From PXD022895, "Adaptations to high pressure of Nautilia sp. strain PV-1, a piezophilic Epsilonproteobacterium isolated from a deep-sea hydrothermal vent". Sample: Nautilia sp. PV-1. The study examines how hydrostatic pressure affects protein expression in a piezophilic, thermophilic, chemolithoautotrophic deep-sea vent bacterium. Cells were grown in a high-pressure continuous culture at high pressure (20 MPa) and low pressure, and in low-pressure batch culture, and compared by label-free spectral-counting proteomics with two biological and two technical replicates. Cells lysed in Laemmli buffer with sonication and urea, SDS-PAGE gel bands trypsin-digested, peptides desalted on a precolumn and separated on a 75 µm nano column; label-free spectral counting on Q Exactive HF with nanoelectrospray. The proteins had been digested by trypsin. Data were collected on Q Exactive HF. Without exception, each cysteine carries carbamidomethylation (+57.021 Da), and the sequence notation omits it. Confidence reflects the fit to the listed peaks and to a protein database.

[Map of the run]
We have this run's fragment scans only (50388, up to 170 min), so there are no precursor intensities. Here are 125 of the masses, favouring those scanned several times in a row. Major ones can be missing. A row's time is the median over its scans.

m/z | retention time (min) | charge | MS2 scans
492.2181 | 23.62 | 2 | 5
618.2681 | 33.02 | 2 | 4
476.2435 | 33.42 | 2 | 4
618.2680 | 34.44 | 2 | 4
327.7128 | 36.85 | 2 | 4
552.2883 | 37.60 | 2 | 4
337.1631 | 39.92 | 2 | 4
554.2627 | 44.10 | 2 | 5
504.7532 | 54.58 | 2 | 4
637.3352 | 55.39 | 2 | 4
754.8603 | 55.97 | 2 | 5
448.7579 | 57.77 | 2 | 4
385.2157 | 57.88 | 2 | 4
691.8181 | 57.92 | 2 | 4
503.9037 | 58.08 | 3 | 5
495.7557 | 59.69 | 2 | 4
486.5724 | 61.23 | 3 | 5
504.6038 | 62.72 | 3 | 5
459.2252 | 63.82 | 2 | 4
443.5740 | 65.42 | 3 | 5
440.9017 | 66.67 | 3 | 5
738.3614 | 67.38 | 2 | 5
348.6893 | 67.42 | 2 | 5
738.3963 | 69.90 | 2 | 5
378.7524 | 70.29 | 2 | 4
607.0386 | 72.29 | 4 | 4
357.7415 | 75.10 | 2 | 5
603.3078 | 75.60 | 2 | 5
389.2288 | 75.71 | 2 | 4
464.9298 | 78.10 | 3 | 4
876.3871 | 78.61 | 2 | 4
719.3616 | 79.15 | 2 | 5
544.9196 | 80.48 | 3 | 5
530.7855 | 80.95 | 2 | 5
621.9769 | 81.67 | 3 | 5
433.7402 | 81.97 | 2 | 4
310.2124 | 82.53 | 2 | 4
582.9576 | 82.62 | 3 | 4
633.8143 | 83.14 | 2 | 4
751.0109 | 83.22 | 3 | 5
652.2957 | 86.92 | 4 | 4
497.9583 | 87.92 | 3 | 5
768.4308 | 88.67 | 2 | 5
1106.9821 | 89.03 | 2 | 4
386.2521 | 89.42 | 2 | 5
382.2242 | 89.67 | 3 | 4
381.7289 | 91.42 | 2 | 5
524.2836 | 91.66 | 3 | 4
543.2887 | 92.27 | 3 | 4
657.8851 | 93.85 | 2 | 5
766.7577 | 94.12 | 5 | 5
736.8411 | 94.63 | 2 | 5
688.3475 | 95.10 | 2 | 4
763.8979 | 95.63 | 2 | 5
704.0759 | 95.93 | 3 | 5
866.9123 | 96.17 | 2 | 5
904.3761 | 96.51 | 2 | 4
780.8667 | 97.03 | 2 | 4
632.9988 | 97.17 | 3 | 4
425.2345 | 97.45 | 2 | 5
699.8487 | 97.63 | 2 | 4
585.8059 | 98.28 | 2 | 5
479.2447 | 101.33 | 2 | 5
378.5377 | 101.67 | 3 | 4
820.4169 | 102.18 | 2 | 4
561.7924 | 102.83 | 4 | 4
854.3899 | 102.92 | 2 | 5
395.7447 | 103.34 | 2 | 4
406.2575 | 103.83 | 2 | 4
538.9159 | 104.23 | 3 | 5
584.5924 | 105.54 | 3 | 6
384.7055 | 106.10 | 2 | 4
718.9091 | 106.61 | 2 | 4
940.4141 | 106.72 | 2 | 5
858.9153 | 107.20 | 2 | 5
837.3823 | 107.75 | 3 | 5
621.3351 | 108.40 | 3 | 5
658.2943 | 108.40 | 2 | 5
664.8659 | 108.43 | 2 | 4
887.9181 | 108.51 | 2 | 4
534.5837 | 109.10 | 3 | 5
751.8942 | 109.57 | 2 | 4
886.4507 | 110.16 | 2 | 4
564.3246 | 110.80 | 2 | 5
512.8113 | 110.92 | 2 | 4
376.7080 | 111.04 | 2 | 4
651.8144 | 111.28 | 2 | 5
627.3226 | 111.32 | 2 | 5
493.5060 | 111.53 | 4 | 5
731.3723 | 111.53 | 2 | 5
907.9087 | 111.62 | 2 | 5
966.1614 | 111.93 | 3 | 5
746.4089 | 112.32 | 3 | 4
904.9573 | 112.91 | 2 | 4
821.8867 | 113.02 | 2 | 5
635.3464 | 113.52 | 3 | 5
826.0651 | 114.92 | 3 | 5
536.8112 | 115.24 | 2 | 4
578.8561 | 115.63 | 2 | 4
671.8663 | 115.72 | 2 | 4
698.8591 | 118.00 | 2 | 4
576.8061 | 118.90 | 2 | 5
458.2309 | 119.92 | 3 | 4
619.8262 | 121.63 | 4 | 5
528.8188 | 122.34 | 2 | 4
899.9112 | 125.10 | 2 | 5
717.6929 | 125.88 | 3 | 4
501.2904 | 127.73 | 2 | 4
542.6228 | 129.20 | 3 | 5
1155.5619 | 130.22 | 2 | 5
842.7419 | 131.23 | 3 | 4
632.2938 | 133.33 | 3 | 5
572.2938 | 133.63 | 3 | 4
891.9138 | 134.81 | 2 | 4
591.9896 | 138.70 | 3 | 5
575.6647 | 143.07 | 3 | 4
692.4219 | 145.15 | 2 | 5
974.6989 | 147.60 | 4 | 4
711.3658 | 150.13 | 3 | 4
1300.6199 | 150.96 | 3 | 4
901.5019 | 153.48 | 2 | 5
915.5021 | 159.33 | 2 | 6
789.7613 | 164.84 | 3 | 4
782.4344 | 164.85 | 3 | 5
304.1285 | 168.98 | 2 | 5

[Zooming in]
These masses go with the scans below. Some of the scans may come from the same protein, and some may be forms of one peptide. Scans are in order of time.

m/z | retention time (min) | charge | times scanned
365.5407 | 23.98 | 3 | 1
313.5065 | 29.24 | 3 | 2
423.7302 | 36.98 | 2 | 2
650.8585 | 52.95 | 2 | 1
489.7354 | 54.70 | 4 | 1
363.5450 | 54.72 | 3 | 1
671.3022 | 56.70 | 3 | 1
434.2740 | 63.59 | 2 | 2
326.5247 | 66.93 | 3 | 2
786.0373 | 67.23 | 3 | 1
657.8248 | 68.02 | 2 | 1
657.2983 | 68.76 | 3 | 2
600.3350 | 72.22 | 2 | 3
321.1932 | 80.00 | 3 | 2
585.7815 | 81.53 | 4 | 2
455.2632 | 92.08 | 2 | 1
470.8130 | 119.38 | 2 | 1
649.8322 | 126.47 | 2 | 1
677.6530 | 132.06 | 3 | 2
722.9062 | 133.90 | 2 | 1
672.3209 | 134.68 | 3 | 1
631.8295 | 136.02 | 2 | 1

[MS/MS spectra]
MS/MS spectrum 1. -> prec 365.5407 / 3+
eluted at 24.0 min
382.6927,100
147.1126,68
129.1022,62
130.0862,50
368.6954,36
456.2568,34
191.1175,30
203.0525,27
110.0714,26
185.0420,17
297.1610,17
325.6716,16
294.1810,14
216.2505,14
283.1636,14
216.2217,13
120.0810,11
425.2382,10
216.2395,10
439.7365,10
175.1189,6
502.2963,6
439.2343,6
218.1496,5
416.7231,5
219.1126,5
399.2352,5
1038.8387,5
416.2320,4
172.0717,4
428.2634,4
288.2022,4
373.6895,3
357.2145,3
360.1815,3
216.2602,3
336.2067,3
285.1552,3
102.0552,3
Assignment: RELGHGNLAK
Confidence: confident
From: Polyribonucleotide nucleotidyltransferase (NAMH_0858, B9L9F3, Nautilia profundicola)
Peak assignments:
382.6927,100 b7²⁺
147.1126,68 y1
129.1022,62 y1-H2O
130.0862,50 y1-NH3
368.6954,36 none
456.2568,34 b4
191.1175,30 b3-H2O²⁺
203.0525,27 none
110.0714,26 immonium H
185.0420,17 none
297.1610,17 b5²⁺
325.6716,16 b6²⁺
294.1810,14 none
216.2505,14 none
283.1636,14 none
216.2217,13 none
120.0810,11 none
425.2382,10 none
216.2395,10 none
439.7365,10 none
175.1189,6 none
502.2963,6 y5
439.2343,6 b8²⁺
218.1496,5 y2
416.7231,5 none
219.1126,5 none
399.2352,5 b3
1038.8387,5 none
416.2320,4 none
172.0717,4 internal-GN
428.2634,4 a4
288.2022,4 none
373.6895,3 b7-H2O²⁺
357.2145,3 none
360.1815,3 none
216.2602,3 none
336.2067,3 none
285.1552,3 internal-GNL
102.0552,3 immonium E

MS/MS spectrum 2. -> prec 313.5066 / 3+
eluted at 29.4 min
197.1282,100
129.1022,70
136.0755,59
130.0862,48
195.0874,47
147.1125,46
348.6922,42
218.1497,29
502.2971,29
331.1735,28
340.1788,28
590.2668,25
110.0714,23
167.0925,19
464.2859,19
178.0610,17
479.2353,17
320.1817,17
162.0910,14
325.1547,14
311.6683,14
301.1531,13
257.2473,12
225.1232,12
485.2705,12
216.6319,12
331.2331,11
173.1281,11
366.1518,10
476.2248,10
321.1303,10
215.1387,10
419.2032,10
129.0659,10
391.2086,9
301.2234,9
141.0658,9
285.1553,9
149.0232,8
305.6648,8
Compared with scan 1, this peptide measures about 156.10 Da lighter. Recurring here: scan 1's y1, y2 and y5.
Assignment: ELGHGNLAK
Confidence: confident
From: Polyribonucleotide nucleotidyltransferase (NAMH_0858, B9L9F3, Nautilia profundicola)
Peak assignments:
197.1282,100 none
129.1022,70 y1-H2O
136.0755,59 none
130.0862,48 y1-NH3
195.0874,47 internal-GH
147.1125,46 y1
348.6922,42 y7²⁺
218.1497,29 y2
502.2971,29 y5
331.1735,28 none
340.1788,28 y7-NH3²⁺
590.2668,25 b6-H2O
110.0714,23 immonium H
167.0925,19 internal-GH-CO
464.2859,19 none
178.0610,17 none
479.2353,17 none
320.1817,17 y6²⁺
162.0910,14 none
325.1547,14 none
311.6683,14 y6-NH3²⁺
301.1531,13 none
257.2473,12 none
225.1232,12 b2-H2O
485.2705,12 y5-NH3
216.6319,12 none
331.2331,11 y3
173.1281,11 none
366.1518,10 internal-GHGN
476.2248,10 b5-H2O
321.1303,10 none
215.1387,10 a2
419.2032,10 b4-H2O
129.0659,10 none
391.2086,9 none
301.2234,9 none
141.0658,9 none
285.1553,9 internal-GNL
149.0232,8 none
305.6648,8 none

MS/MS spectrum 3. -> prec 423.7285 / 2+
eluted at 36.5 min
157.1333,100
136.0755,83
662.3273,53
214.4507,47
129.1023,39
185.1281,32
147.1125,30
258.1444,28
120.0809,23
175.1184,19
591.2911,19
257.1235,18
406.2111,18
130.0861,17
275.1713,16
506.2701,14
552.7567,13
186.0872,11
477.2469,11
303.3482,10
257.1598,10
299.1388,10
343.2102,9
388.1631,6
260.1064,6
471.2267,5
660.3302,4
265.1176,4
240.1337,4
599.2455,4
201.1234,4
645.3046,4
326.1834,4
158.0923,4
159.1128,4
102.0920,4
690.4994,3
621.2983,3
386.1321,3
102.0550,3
Assignment: ALANAMQK
Confidence: confident
From: Dihydrolipoamide acetyltransferase component of pyruvate dehydrogenase complex (NAMH_0770, B9L965, Nautilia profundicola)
Peak assignments:
157.1333,100 a2
136.0755,83 none
662.3273,53 y6
214.4507,47 none
129.1023,39 y1-H2O
185.1281,32 b2
147.1125,30 y1
258.1444,28 y2-NH3
120.0809,23 none
175.1184,19 none
591.2911,19 y5
257.1235,18 internal-ANA
406.2111,18 y3
130.0861,17 y1-NH3
275.1713,16 y2
506.2701,14 none
552.7567,13 none
186.0872,11 internal-AN
477.2469,11 y4
303.3482,10 none
257.1598,10 y2-H2O
299.1388,10 none
343.2102,9 none
388.1631,6 internal-ANAM
260.1064,6 internal-MQ
471.2267,5 none
660.3302,4 none
265.1176,4 none
240.1337,4 none
599.2455,4 none
201.1234,4 none
645.3046,4 y6-NH3
326.1834,4 none
158.0923,4 internal-AN-CO
159.1128,4 none
102.0920,4 none
690.4994,3 none
621.2983,3 none
386.1321,3 none
102.0550,3 none

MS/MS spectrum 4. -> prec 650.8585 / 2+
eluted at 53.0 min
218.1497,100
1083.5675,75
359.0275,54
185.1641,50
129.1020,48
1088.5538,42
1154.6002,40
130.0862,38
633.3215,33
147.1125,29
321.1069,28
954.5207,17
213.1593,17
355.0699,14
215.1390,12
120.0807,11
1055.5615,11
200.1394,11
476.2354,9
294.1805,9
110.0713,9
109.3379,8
Assignment: VLVERVEEEAK
Confidence: confident
From: Co-chaperonin GroES (groS, B9L697, Nautilia profundicola)
Peak assignments:
218.1497,100 y2
1083.5675,75 b9
359.0275,54 none
185.1641,50 a2
129.1020,48 y1-H2O
1088.5538,42 y9
1154.6002,40 b10
130.0862,38 y1-NH3
633.3215,33 none
147.1125,29 y1
321.1069,28 none
954.5207,17 b8
213.1593,17 b2
355.0699,14 none
215.1390,12 none
120.0807,11 none
1055.5615,11 none
200.1394,11 y2-H2O
476.2354,9 y4
294.1805,9 none
110.0713,9 none
109.3379,8 none

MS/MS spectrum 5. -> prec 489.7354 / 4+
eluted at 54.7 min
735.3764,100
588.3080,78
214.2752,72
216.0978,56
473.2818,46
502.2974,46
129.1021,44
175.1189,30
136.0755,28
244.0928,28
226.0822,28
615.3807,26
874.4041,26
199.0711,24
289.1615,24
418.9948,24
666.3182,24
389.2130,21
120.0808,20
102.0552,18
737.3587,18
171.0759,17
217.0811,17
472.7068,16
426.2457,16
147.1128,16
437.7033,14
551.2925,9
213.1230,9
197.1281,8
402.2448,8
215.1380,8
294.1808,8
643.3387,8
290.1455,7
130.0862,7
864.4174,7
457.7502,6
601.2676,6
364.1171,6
Assignment: no confident match

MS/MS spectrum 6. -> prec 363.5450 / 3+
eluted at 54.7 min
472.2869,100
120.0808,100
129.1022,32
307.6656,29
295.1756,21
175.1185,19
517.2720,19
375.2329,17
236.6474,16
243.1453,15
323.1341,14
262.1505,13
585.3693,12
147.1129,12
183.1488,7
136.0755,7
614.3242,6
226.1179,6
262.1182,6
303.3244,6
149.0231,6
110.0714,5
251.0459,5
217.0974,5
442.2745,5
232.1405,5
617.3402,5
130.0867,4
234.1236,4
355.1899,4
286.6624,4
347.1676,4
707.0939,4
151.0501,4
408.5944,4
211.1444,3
Assignment: FNNKIPLSR
Confidence: confident
From: Homoserine kinase (thrB, B9L6E6, Nautilia profundicola)
Peak assignments:
472.2869,100 y4
120.0808,100 immonium F
129.1022,32 none
307.6656,29 none
295.1756,21 none
175.1185,19 y1
517.2720,19 none
375.2329,17 y3
236.6474,16 y4²⁺
243.1453,15 internal-NK
323.1341,14 none
262.1505,13 y2
585.3693,12 y5
147.1129,12 none
183.1488,7 internal-IP-CO
136.0755,7 none
614.3242,6 none
226.1179,6 none
262.1182,6 b2
303.3244,6 none
149.0231,6 none
110.0714,5 none
251.0459,5 none
217.0974,5 none
442.2745,5 none
232.1405,5 none
617.3402,5 b5
130.0867,4 none
234.1236,4 a2
355.1899,4 none
286.6624,4 none
347.1676,4 none
707.0939,4 none
151.0501,4 none
408.5944,4 none
211.1444,3 internal-IP

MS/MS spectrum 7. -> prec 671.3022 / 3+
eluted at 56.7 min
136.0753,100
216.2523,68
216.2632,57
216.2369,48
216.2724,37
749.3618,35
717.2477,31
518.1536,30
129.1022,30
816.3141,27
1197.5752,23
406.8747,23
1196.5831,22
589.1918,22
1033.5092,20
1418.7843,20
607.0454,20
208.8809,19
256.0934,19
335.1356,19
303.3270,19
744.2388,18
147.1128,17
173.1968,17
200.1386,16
Assignment: [+26.0157]-GGDM[+15.9949]DAQVYGNLTDKEEK
Confidence: possible
From: Polyribonucleotide nucleotidyltransferase (NAMH_0858, B9L9F3, Nautilia profundicola), if the peptide is right
Peak assignments:
136.0753,100 immonium Y
216.2523,68 none
216.2632,57 none
216.2369,48 none
216.2724,37 none
749.3618,35 y6
717.2477,31 b7
518.1536,30 b5
129.1022,30 y1-H2O
816.3141,27 b8
1197.5752,23 none
406.8747,23 none
1196.5831,22 y10
589.1918,22 b6
1033.5092,20 y9
1418.7843,20 none
607.0454,20 none
208.8809,19 none
256.0934,19 b3
335.1356,19 internal-YGN
303.3270,19 none
744.2388,18 none
147.1128,17 y1
173.1968,17 none
200.1386,16 none

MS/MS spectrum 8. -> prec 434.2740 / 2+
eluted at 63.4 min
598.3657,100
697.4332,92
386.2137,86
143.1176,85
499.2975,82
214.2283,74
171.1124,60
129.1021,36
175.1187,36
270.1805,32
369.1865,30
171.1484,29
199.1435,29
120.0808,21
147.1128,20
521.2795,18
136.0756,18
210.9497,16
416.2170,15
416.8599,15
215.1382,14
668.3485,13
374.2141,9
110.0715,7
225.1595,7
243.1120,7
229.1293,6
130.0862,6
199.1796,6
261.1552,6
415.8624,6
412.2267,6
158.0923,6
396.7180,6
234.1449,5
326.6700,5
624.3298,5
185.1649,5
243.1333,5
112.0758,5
Assignment: AVVVIPNR
Confidence: confident
From: Homoserine kinase (thrB, B9L6E6, Nautilia profundicola)
Peak assignments:
598.3657,100 y5
697.4332,92 y6
386.2137,86 y3
143.1176,85 a2
499.2975,82 y4
214.2283,74 none
171.1124,60 b2
129.1021,36 none
175.1187,36 y1
270.1805,32 b3
369.1865,30 y3-NH3
171.1484,29 internal-VV-CO
199.1435,29 internal-VV
120.0808,21 none
147.1128,20 none
521.2795,18 none
136.0756,18 none
210.9497,16 none
416.2170,15 none
416.8599,15 none
215.1382,14 none
668.3485,13 none
374.2141,9 none
110.0715,7 none
225.1595,7 none
243.1120,7 none
229.1293,6 none
130.0862,6 none
199.1796,6 none
261.1552,6 none
415.8624,6 none
412.2267,6 none
158.0923,6 y1-NH3
396.7180,6 none
234.1449,5 none
326.6700,5 none
624.3298,5 none
185.1649,5 none
243.1333,5 none
112.0758,5 none

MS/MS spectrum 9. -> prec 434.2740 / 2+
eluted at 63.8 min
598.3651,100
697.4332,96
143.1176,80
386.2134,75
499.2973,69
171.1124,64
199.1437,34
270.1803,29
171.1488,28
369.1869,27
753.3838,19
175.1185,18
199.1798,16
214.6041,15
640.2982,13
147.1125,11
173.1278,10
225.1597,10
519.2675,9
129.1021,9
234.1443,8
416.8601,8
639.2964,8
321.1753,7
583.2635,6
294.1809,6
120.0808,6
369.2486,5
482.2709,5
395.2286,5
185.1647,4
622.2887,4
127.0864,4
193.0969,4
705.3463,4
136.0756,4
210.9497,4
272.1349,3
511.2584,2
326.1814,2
The same precursor as scan 8 and at about the same time. The peaks in common include scan 8's b2, b3, y1, y3, y4, y5 and y6.
Assignment: AVVVIPNR
Confidence: confident
From: Homoserine kinase (thrB, B9L6E6, Nautilia profundicola)
Peak assignments:
598.3651,100 y5
697.4332,96 y6
143.1176,80 a2
386.2134,75 y3
499.2973,69 y4
171.1124,64 b2
199.1437,34 internal-VV
270.1803,29 b3
171.1488,28 internal-VV-CO
369.1869,27 y3-NH3
753.3838,19 none
175.1185,18 y1
199.1798,16 none
214.6041,15 none
640.2982,13 none
147.1125,11 none
173.1278,10 none
225.1597,10 none
519.2675,9 none
129.1021,9 none
234.1443,8 none
416.8601,8 none
639.2964,8 none
321.1753,7 none
583.2635,6 none
294.1809,6 none
120.0808,6 none
369.2486,5 b4
482.2709,5 y4-NH3
395.2286,5 none
185.1647,4 none
622.2887,4 none
127.0864,4 none
193.0969,4 none
705.3463,4 none
136.0756,4 none
210.9497,4 none
272.1349,3 y2-NH3
511.2584,2 none
326.1814,2 none

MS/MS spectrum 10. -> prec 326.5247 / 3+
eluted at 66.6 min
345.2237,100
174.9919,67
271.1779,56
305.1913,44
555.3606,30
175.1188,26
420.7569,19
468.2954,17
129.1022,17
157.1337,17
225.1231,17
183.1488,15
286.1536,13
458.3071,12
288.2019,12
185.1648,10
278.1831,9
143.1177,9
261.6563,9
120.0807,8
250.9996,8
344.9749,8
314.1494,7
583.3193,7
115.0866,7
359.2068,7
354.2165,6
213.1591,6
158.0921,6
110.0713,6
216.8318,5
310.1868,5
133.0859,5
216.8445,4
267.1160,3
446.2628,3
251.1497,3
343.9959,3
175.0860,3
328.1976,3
Assignment: M[+15.9949]FKPIGLR
Confidence: confident
From: Co-chaperonin GroES (groS, B9L697, Nautilia profundicola)
Peak assignments:
345.2237,100 y3
174.9919,67 none
271.1779,56 y2-NH3
305.1913,44 prec-CH4SO³⁺
555.3606,30 y5
175.1188,26 y1
420.7569,19 none
468.2954,17 none
129.1022,17 none
157.1337,17 none
225.1231,17 none
183.1488,15 none
286.1536,13 none
458.3071,12 y4
288.2019,12 y2
185.1648,10 none
278.1831,9 y5²⁺
143.1177,9 none
261.6563,9 none
120.0807,8 immonium F
250.9996,8 none
344.9749,8 none
314.1494,7 none
583.3193,7 none
115.0866,7 none
359.2068,7 b3-CH4SO
354.2165,6 none
213.1591,6 none
158.0921,6 y1-NH3
110.0713,6 none
216.8318,5 none
310.1868,5 none
133.0859,5 none
216.8445,4 none
267.1160,3 a2
446.2628,3 none
251.1497,3 none
343.9959,3 none
175.0860,3 none
328.1976,3 y3-NH3

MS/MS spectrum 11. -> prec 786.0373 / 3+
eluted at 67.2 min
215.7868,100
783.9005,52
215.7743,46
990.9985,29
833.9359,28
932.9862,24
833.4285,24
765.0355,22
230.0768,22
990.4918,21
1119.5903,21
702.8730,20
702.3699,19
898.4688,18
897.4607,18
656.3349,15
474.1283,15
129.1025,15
Assignment: GGDM[+15.9949]DAQVYGNLTDKEEKLEK
Confidence: probable
From: Polyribonucleotide nucleotidyltransferase (NAMH_0858, B9L9F3, Nautilia profundicola)
Peak assignments:
215.7868,100 none
783.9005,52 y13²⁺
215.7743,46 none
990.9985,29 y17²⁺ 13C
833.9359,28 y14²⁺ 13C
932.9862,24 y16²⁺
833.4285,24 y14²⁺
765.0355,22 none
230.0768,22 b3
990.4918,21 y17²⁺
1119.5903,21 y9
702.8730,20 y12²⁺ 13C
702.3699,19 y12²⁺
898.4688,18 none
897.4607,18 y15²⁺
656.3349,15 none
474.1283,15 b5-H2O
129.1025,15 y1-H2O

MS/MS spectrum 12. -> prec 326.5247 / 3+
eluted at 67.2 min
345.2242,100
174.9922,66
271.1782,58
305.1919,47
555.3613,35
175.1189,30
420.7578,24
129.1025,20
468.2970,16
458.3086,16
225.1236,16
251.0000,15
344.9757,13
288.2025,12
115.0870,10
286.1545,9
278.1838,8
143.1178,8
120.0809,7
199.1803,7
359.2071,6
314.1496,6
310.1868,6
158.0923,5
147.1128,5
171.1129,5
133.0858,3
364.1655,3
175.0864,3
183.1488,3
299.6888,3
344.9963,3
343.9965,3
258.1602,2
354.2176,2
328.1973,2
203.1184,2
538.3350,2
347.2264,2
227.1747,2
The same precursor as scan 10. Shared peaks include scan 10's y1, y2, y3, y4, y5 and y5²⁺.
Assignment: M[+15.9949]FKPIGLR
Confidence: confident
From: Co-chaperonin GroES (groS, B9L697, Nautilia profundicola)
Peak assignments:
345.2242,100 y3
174.9922,66 none
271.1782,58 y2-NH3
305.1919,47 prec-CH4SO³⁺
555.3613,35 y5
175.1189,30 y1
420.7578,24 none
129.1025,20 none
468.2970,16 none
458.3086,16 y4
225.1236,16 none
251.0000,15 none
344.9757,13 none
288.2025,12 y2
115.0870,10 none
286.1545,9 none
278.1838,8 y5²⁺
143.1178,8 internal-IG-CO
120.0809,7 immonium F
199.1803,7 none
359.2071,6 b3-CH4SO
314.1496,6 none
310.1868,6 none
158.0923,5 y1-NH3
147.1128,5 none
171.1129,5 internal-IG
133.0858,3 none
364.1655,3 none
175.0864,3 none
183.1488,3 none
299.6888,3 none
344.9963,3 none
343.9965,3 none
258.1602,2 none
354.2176,2 none
328.1973,2 y3-NH3
203.1184,2 none
538.3350,2 y5-NH3
347.2264,2 none
227.1747,2 none

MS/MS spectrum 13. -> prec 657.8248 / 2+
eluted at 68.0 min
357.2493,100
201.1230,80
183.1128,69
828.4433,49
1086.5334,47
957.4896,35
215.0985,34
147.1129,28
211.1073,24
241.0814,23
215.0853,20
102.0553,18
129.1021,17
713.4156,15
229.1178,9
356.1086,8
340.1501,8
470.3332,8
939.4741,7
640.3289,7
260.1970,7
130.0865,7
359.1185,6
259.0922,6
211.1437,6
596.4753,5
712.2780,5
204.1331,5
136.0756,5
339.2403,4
Assignment: EVEEDENLPLK
Confidence: confident
From: Co-chaperonin GroES (groS, B9L697, Nautilia profundicola)
Peak assignments:
357.2493,100 y3
201.1230,80 a2
183.1128,69 none
828.4433,49 y7
1086.5334,47 y9
957.4896,35 y8
215.0985,34 none
147.1129,28 y1
211.1073,24 b2-H2O
241.0814,23 internal-EE-H2O
215.0853,20 none
102.0553,18 a1
129.1021,17 y1-H2O
713.4156,15 y6
229.1178,9 b2
356.1086,8 none
340.1501,8 b3-H2O
470.3332,8 y4
939.4741,7 y8-H2O
640.3289,7 none
260.1970,7 y2
130.0865,7 y1-NH3
359.1185,6 internal-DEN
259.0922,6 internal-EE
211.1437,6 internal-LP
596.4753,5 none
712.2780,5 none
204.1331,5 none
136.0756,5 none
339.2403,4 y3-H2O

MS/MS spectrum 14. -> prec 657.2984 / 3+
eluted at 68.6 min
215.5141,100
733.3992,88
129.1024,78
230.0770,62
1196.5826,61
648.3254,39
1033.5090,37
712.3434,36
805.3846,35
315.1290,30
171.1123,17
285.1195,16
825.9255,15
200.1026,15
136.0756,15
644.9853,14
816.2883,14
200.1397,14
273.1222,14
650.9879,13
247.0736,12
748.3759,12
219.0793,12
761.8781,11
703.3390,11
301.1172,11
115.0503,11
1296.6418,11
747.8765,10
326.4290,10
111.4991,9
Assignment: GGDMDAQVYGNLTDKEEK
Confidence: probable
From: Polyribonucleotide nucleotidyltransferase (NAMH_0858, B9L9F3, Nautilia profundicola)
Peak assignments:
215.5141,100 none
733.3992,88 none
129.1024,78 y1-H2O
230.0770,62 b3
1196.5826,61 y10
648.3254,39 y5
1033.5090,37 y9
712.3434,36 y12²⁺
805.3846,35 y14²⁺
315.1290,30 internal-DAQ
171.1123,17 none
285.1195,16 none
825.9255,15 none
200.1026,15 none
136.0756,15 immonium Y
644.9853,14 none
816.2883,14 none
200.1397,14 none
273.1222,14 none
650.9879,13 none
247.0736,12 none
748.3759,12 y13²⁺ 13C
219.0793,12 none
761.8781,11 none
703.3390,11 y12-H2O²⁺
301.1172,11 none
115.0503,11 b2
1296.6418,11 none
747.8765,10 y13²⁺
326.4290,10 none
111.4991,9 none

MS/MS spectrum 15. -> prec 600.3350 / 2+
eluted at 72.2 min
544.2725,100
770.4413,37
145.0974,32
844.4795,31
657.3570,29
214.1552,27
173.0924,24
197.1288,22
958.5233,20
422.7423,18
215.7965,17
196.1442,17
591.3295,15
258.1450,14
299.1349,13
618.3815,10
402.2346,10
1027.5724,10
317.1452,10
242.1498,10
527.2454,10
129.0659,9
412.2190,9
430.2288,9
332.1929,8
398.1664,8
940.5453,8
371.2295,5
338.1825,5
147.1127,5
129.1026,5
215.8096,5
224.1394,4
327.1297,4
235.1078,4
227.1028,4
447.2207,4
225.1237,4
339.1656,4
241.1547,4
Assignment: TASGIIIPDNAK
Confidence: confident
From: Co-chaperonin GroES (groS, B9L697, Nautilia profundicola)
Peak assignments:
544.2725,100 y5
770.4413,37 y7
145.0974,32 a2
844.4795,31 none
657.3570,29 y6
214.1552,27 none
173.0924,24 b2
197.1288,22 none
958.5233,20 none
422.7423,18 none
215.7965,17 none
196.1442,17 none
591.3295,15 prec-H2O²⁺
258.1450,14 internal-SGI
299.1349,13 b4-H2O
618.3815,10 none
402.2346,10 a5
1027.5724,10 y10
317.1452,10 b4
242.1498,10 none
527.2454,10 y5-NH3
129.0659,9 none
412.2190,9 b5-H2O
430.2288,9 b5
332.1929,8 y3
398.1664,8 internal-PDNA
940.5453,8 y9
371.2295,5 internal-SGII
338.1825,5 none
147.1127,5 y1
129.1026,5 y1-H2O
215.8096,5 none
224.1394,4 none
327.1297,4 internal-PDN
235.1078,4 none
227.1028,4 none
447.2207,4 y4
225.1237,4 none
339.1656,4 none
241.1547,4 none

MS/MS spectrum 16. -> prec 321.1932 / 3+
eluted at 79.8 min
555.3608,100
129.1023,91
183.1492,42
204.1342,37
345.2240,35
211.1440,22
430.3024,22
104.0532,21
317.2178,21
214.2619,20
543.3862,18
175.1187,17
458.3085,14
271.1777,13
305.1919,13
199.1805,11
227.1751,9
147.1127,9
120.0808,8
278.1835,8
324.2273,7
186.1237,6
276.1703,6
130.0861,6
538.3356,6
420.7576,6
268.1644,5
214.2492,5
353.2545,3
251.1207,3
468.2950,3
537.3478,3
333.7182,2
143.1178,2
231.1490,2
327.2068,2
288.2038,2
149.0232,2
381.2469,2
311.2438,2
Relative to scan 10, this peptide measures about 15.99 Da lighter. The peaks in common include scan 10's y1, y2, y3, y4, y5 and y5²⁺.
Assignment: MFKPIGLR
Confidence: confident
From: Co-chaperonin GroES (groS, B9L697, Nautilia profundicola)
Peak assignments:
555.3608,100 y5
129.1023,91 none
183.1492,42 none
204.1342,37 none
345.2240,35 y3
211.1440,22 none
430.3024,22 none
104.0532,21 immonium M
317.2178,21 none
214.2619,20 none
543.3862,18 none
175.1187,17 y1
458.3085,14 y4
271.1777,13 y2-NH3
305.1919,13 none
199.1805,11 none
227.1751,9 none
147.1127,9 none
120.0808,8 immonium F
278.1835,8 y5²⁺
324.2273,7 none
186.1237,6 none
276.1703,6 none
130.0861,6 none
538.3356,6 y5-NH3
420.7576,6 none
268.1644,5 internal-PIG
214.2492,5 none
353.2545,3 none
251.1207,3 a2
468.2950,3 none
537.3478,3 none
333.7182,2 y6-NH3²⁺
143.1178,2 none
231.1490,2 none
327.2068,2 none
288.2038,2 y2
149.0232,2 none
381.2469,2 internal-PIGL
311.2438,2 none

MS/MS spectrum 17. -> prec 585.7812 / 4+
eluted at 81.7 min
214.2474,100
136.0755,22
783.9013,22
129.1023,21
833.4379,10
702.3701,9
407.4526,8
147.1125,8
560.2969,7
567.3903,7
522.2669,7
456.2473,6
Relative to scan 11, this peptide measures about 15.99 Da lighter. Recurring here: that scan's y12²⁺, y13²⁺ and y14²⁺.
Assignment: GGDMDAQVYGNLTDKEEKLEK
Confidence: probable
From: Polyribonucleotide nucleotidyltransferase (NAMH_0858, B9L9F3, Nautilia profundicola)
Peak assignments:
214.2474,100 none
136.0755,22 immonium Y
783.9013,22 y13²⁺
129.1023,21 y1-H2O
833.4379,10 y14²⁺
702.3701,9 y12²⁺
407.4526,8 none
147.1125,8 y1
560.2969,7 y9²⁺
567.3903,7 none
522.2669,7 none
456.2473,6 none

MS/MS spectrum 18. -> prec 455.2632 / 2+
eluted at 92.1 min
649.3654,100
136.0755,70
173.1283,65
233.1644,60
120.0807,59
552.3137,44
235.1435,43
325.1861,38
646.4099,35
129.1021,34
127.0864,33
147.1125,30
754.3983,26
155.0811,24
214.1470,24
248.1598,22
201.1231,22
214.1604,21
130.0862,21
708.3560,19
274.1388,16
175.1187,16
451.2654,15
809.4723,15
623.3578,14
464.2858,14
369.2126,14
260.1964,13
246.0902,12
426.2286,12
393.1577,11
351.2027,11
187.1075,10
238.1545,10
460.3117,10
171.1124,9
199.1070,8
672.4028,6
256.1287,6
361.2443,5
Assignment: FIPTYLR
Confidence: likely
From: Homoserine kinase (thrB, B9L6E6, Nautilia profundicola), if the peptide is right
Peak assignments:
649.3654,100 y5
136.0755,70 immonium Y
173.1283,65 none
233.1644,60 a2
120.0807,59 immonium F
552.3137,44 y4
235.1435,43 none
325.1861,38 y5²⁺
646.4099,35 none
129.1021,34 none
127.0864,33 none
147.1125,30 none
754.3983,26 none
155.0811,24 none
214.1470,24 none
248.1598,22 none
201.1231,22 none
214.1604,21 none
130.0862,21 none
708.3560,19 none
274.1388,16 none
175.1187,16 y1
451.2654,15 y3
809.4723,15 none
623.3578,14 none
464.2858,14 none
369.2126,14 none
260.1964,13 none
246.0902,12 none
426.2286,12 none
393.1577,11 none
351.2027,11 none
187.1075,10 none
238.1545,10 none
460.3117,10 none
171.1124,9 none
199.1070,8 none
672.4028,6 none
256.1287,6 none
361.2443,5 none

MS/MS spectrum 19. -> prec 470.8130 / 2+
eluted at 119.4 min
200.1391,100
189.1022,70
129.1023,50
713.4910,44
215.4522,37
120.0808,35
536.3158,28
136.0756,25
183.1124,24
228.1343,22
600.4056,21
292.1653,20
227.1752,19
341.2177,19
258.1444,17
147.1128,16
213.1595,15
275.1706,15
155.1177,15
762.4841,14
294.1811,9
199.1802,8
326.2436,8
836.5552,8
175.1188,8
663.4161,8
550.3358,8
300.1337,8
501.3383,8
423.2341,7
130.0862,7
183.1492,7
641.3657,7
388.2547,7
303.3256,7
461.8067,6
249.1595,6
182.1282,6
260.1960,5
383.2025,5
Assignment: NILVLIQK
Confidence: confident
From: Ribosomal RNA small subunit methyltransferase A (rsmA, B9L717, Nautilia profundicola)
Peak assignments:
200.1391,100 a2
189.1022,70 none
129.1023,50 y1-H2O
713.4910,44 y6
215.4522,37 none
120.0808,35 none
536.3158,28 none
136.0756,25 none
183.1124,24 none
228.1343,22 b2
600.4056,21 y5
292.1653,20 none
227.1752,19 none
341.2177,19 b3
258.1444,17 y2-NH3
147.1128,16 y1
213.1595,15 none
275.1706,15 y2
155.1177,15 none
762.4841,14 none
294.1811,9 none
199.1802,8 none
326.2436,8 internal-ILV
836.5552,8 none
175.1188,8 none
663.4161,8 none
550.3358,8 none
300.1337,8 none
501.3383,8 y4
423.2341,7 none
130.0862,7 y1-NH3
183.1492,7 none
641.3657,7 none
388.2547,7 y3
303.3256,7 none
461.8067,6 prec-H2O²⁺
249.1595,6 none
182.1282,6 none
260.1960,5 none
383.2025,5 none

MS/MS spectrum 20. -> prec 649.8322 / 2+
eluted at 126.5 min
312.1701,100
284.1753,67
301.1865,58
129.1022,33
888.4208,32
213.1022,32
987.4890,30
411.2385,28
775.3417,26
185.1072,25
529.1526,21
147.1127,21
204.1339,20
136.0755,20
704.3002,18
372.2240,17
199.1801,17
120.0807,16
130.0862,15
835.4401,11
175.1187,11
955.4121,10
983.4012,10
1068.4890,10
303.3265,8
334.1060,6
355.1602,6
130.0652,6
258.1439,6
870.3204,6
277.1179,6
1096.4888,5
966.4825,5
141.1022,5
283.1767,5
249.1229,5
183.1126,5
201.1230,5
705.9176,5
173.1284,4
Assignment: not identified

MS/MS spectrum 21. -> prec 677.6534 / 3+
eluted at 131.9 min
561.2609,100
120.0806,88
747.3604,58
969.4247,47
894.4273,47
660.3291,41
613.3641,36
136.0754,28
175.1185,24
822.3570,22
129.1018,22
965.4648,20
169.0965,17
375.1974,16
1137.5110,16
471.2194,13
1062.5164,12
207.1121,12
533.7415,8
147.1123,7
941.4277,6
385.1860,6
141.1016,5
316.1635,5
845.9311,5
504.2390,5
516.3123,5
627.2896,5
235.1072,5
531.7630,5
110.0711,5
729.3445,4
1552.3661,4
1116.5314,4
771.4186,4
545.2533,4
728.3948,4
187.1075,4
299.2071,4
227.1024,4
Assignment: FM[+15.9949]LHYNFPAFSVGEAER
Confidence: confident
From: Polyribonucleotide nucleotidyltransferase (NAMH_0858, B9L9F3, Nautilia profundicola)
Peak assignments:
561.2609,100 y5
120.0806,88 immonium F
747.3604,58 y7
969.4247,47 b7
894.4273,47 y8
660.3291,41 y6
613.3641,36 none
136.0754,28 immonium Y
175.1185,24 y1
822.3570,22 b6
129.1018,22 none
965.4648,20 y9
169.0965,17 internal-PA
375.1974,16 y3
1137.5110,16 b9
471.2194,13 none
1062.5164,12 y10
207.1121,12 internal-FS-CO
533.7415,8 b8²⁺
147.1123,7 none
941.4277,6 a7
385.1860,6 none
141.1016,5 internal-PA-CO
316.1635,5 internal-FPA
845.9311,5 none
504.2390,5 y4
516.3123,5 none
627.2896,5 none
235.1072,5 internal-FS
531.7630,5 y10²⁺
110.0711,5 immonium H
729.3445,4 y7-H2O
1552.3661,4 none
1116.5314,4 none
771.4186,4 none
545.2533,4 b4
728.3948,4 none
187.1075,4 internal-SV
299.2071,4 none
227.1024,4 none

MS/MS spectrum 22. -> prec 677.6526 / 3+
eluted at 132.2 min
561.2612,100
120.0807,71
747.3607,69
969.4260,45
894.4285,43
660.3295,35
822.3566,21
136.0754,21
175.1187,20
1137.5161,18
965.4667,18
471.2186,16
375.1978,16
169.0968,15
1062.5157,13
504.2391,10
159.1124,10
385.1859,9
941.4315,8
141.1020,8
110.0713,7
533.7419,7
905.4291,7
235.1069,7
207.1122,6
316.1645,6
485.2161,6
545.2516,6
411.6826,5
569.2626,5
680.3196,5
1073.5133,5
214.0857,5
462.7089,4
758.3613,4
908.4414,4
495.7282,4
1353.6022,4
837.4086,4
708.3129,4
The same precursor as scan 21 and at about the same time. Recurring here: that scan's y3, y4, y5, y6, y7, y8, y9 and y10.
Assignment: FM[+15.9949]LHYNFPAFSVGEAER
Confidence: confident
From: Polyribonucleotide nucleotidyltransferase (NAMH_0858, B9L9F3, Nautilia profundicola)
Peak assignments:
561.2612,100 y5
120.0807,71 immonium F
747.3607,69 y7
969.4260,45 b7
894.4285,43 y8
660.3295,35 y6
822.3566,21 b6
136.0754,21 immonium Y
175.1187,20 y1
1137.5161,18 b9
965.4667,18 y9
471.2186,16 none
375.1978,16 y3
169.0968,15 internal-PA
1062.5157,13 y10
504.2391,10 y4
159.1124,10 none
385.1859,9 none
941.4315,8 a7
141.1020,8 internal-PA-CO
110.0713,7 immonium H
533.7419,7 b8²⁺
905.4291,7 b7-CH4SO
235.1069,7 internal-FS
207.1122,6 internal-FS-CO
316.1645,6 internal-FPA
485.2161,6 b7²⁺
545.2516,6 b4
411.6826,5 b6²⁺
569.2626,5 b9²⁺
680.3196,5 a5
1073.5133,5 b9-CH4SO
214.0857,5 none
462.7089,4 none
758.3613,4 b6-CH4SO
908.4414,4 none
495.7282,4 none
1353.6022,4 b11-H2O
837.4086,4 none
708.3129,4 b5

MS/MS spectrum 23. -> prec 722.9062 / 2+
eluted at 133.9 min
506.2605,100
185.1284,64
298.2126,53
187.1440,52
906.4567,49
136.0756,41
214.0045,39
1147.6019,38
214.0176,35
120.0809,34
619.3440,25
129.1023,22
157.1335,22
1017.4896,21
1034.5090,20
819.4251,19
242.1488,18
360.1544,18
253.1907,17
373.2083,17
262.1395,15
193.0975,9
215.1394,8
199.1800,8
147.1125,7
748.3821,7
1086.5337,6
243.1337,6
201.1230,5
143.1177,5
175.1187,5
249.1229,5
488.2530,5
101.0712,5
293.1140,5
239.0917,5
Assignment: IALLQSAELPFDK
Confidence: confident
From: Hydrolase, carbon-nitrogen family (NAMH_0894, B9L9I8, Nautilia profundicola)
Peak assignments:
506.2605,100 y4
185.1284,64 b2
298.2126,53 b3
187.1440,52 none
906.4567,49 y8
136.0756,41 none
214.0045,39 none
1147.6019,38 y10
214.0176,35 none
120.0809,34 immonium F
619.3440,25 y5
129.1023,22 y1-H2O
157.1335,22 a2
1017.4896,21 y9-NH3
1034.5090,20 y9
819.4251,19 y7
242.1488,18 internal-LQ
360.1544,18 internal-PFD
253.1907,17 none
373.2083,17 none
262.1395,15 y2
193.0975,9 none
215.1394,8 internal-EL-CO
199.1800,8 none
147.1125,7 y1
748.3821,7 y6
1086.5337,6 none
243.1337,6 internal-EL
201.1230,5 none
143.1177,5 none
175.1187,5 none
249.1229,5 none
488.2530,5 y4-H2O
101.0712,5 immonium Q
293.1140,5 none
239.0917,5 none

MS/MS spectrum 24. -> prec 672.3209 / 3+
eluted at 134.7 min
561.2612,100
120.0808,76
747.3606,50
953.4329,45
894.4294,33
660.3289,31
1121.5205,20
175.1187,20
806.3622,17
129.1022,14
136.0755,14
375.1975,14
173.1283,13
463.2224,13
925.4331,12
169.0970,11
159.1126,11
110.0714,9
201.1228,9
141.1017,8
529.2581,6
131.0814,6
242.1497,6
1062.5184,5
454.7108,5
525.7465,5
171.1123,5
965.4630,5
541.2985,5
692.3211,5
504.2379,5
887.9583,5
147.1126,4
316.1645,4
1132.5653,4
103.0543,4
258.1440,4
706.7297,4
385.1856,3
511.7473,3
Against scan 22, the neutral mass is about 16.00 Da lighter. The peaks in common include that scan's y3, y4, y5, y6, y7, y8, y9 and y10. Shifted by that mass, divided by the ion's charge: that scan's b4 to 529.2581, b5 to 692.3211, b6 to 806.3622, b7 to 953.4329, b8²⁺ to 525.7465.
Assignment: FMLHYNFPAFSVGEAER
Confidence: confident
From: Polyribonucleotide nucleotidyltransferase (NAMH_0858, B9L9F3, Nautilia profundicola)
Peak assignments:
561.2612,100 y5
120.0808,76 immonium F
747.3606,50 y7
953.4329,45 b7
894.4294,33 y8
660.3289,31 y6
1121.5205,20 b9
175.1187,20 y1
806.3622,17 b6
129.1022,14 none
136.0755,14 immonium Y
375.1975,14 y3
173.1283,13 none
463.2224,13 none
925.4331,12 y16-H2O²⁺
169.0970,11 internal-PA
159.1126,11 none
110.0714,9 immonium H
201.1228,9 none
141.1017,8 internal-PA-CO
529.2581,6 b4
131.0814,6 none
242.1497,6 none
1062.5184,5 y10
454.7108,5 none
525.7465,5 b8²⁺
171.1123,5 none
965.4630,5 y9
541.2985,5 none
692.3211,5 b5
504.2379,5 y4
887.9583,5 none
147.1126,4 none
316.1645,4 internal-FPA
1132.5653,4 none
103.0543,4 none
258.1440,4 none
706.7297,4 none
385.1856,3 none
511.7473,3 none

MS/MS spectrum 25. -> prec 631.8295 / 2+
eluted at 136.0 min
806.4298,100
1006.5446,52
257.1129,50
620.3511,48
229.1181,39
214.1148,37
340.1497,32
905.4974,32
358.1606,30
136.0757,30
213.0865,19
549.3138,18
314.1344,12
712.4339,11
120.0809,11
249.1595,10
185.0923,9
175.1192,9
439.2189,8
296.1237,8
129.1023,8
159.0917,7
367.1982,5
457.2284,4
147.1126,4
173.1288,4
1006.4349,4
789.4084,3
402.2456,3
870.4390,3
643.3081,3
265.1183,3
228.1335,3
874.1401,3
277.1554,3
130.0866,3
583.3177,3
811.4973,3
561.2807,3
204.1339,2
Assignment: no confident match

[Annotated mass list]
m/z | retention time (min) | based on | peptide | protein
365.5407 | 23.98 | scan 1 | RELGHGNLAK | Polyribonucleotide nucleotidyltransferase (B9L9F3)
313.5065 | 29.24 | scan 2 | ELGHGNLAK | Polyribonucleotide nucleotidyltransferase (B9L9F3)
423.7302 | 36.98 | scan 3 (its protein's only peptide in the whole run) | ALANAMQK | Dihydrolipoamide acetyltransferase component of pyruvate dehydrogenase complex (B9L965) (rests on one peptide)
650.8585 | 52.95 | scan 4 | VLVERVEEEAK | groS
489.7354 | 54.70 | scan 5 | unknown | -
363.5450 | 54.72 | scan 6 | FNNKIPLSR | thrB
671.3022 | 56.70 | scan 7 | [+26.0157]-GGDM[+15.9949]DAQVYGNLTDKEEK (only a guess) | Polyribonucleotide nucleotidyltransferase (B9L9F3), if the peptide is right
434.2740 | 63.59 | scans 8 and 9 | AVVVIPNR | thrB
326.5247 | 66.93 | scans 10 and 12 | M[+15.9949]FKPIGLR | groS
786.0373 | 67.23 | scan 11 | GGDM[+15.9949]DAQVYGNLTDKEEKLEK | Polyribonucleotide nucleotidyltransferase (B9L9F3)
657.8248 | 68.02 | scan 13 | EVEEDENLPLK | groS
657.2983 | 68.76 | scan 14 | GGDMDAQVYGNLTDKEEK | Polyribonucleotide nucleotidyltransferase (B9L9F3)
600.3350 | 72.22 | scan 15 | TASGIIIPDNAK | groS
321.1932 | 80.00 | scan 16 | MFKPIGLR | groS
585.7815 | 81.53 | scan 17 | GGDMDAQVYGNLTDKEEKLEK | Polyribonucleotide nucleotidyltransferase (B9L9F3)
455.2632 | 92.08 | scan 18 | FIPTYLR (uncertain) | thrB, if the peptide is right
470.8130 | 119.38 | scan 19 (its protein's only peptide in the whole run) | NILVLIQK | rsmA (rests on one peptide)
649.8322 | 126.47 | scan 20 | unknown | -
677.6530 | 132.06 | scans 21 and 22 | FM[+15.9949]LHYNFPAFSVGEAER | Polyribonucleotide nucleotidyltransferase (B9L9F3)
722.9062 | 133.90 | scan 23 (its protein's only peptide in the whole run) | IALLQSAELPFDK | Hydrolase, carbon-nitrogen family (B9L9I8) (rests on one peptide)
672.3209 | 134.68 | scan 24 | FMLHYNFPAFSVGEAER | Polyribonucleotide nucleotidyltransferase (B9L9F3)
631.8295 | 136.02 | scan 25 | unknown | -

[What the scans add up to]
- Scans 1, 2, 11, 14, 17, 21, 22 and 24: 5 peptides of Polyribonucleotide nucleotidyltransferase (NAMH_0858, B9L9F3, Nautilia profundicola). These scans cover residues 384-421 and 428-437 of its 451 residues. Scan 7 may belong here too.
- Scans 4, 10, 12, 13, 15 and 16: 4 peptides of Co-chaperonin GroES (groS, B9L697, Nautilia profundicola). These scans cover residues 1-31 and 45-55 of its 90 residues.
- Scans 6, 8 and 9: 2 peptides of Homoserine kinase (thrB, B9L6E6, Nautilia profundicola). These scans cover residues 79-87 and 161-168 of its 293 residues. Scan 18 may belong here too.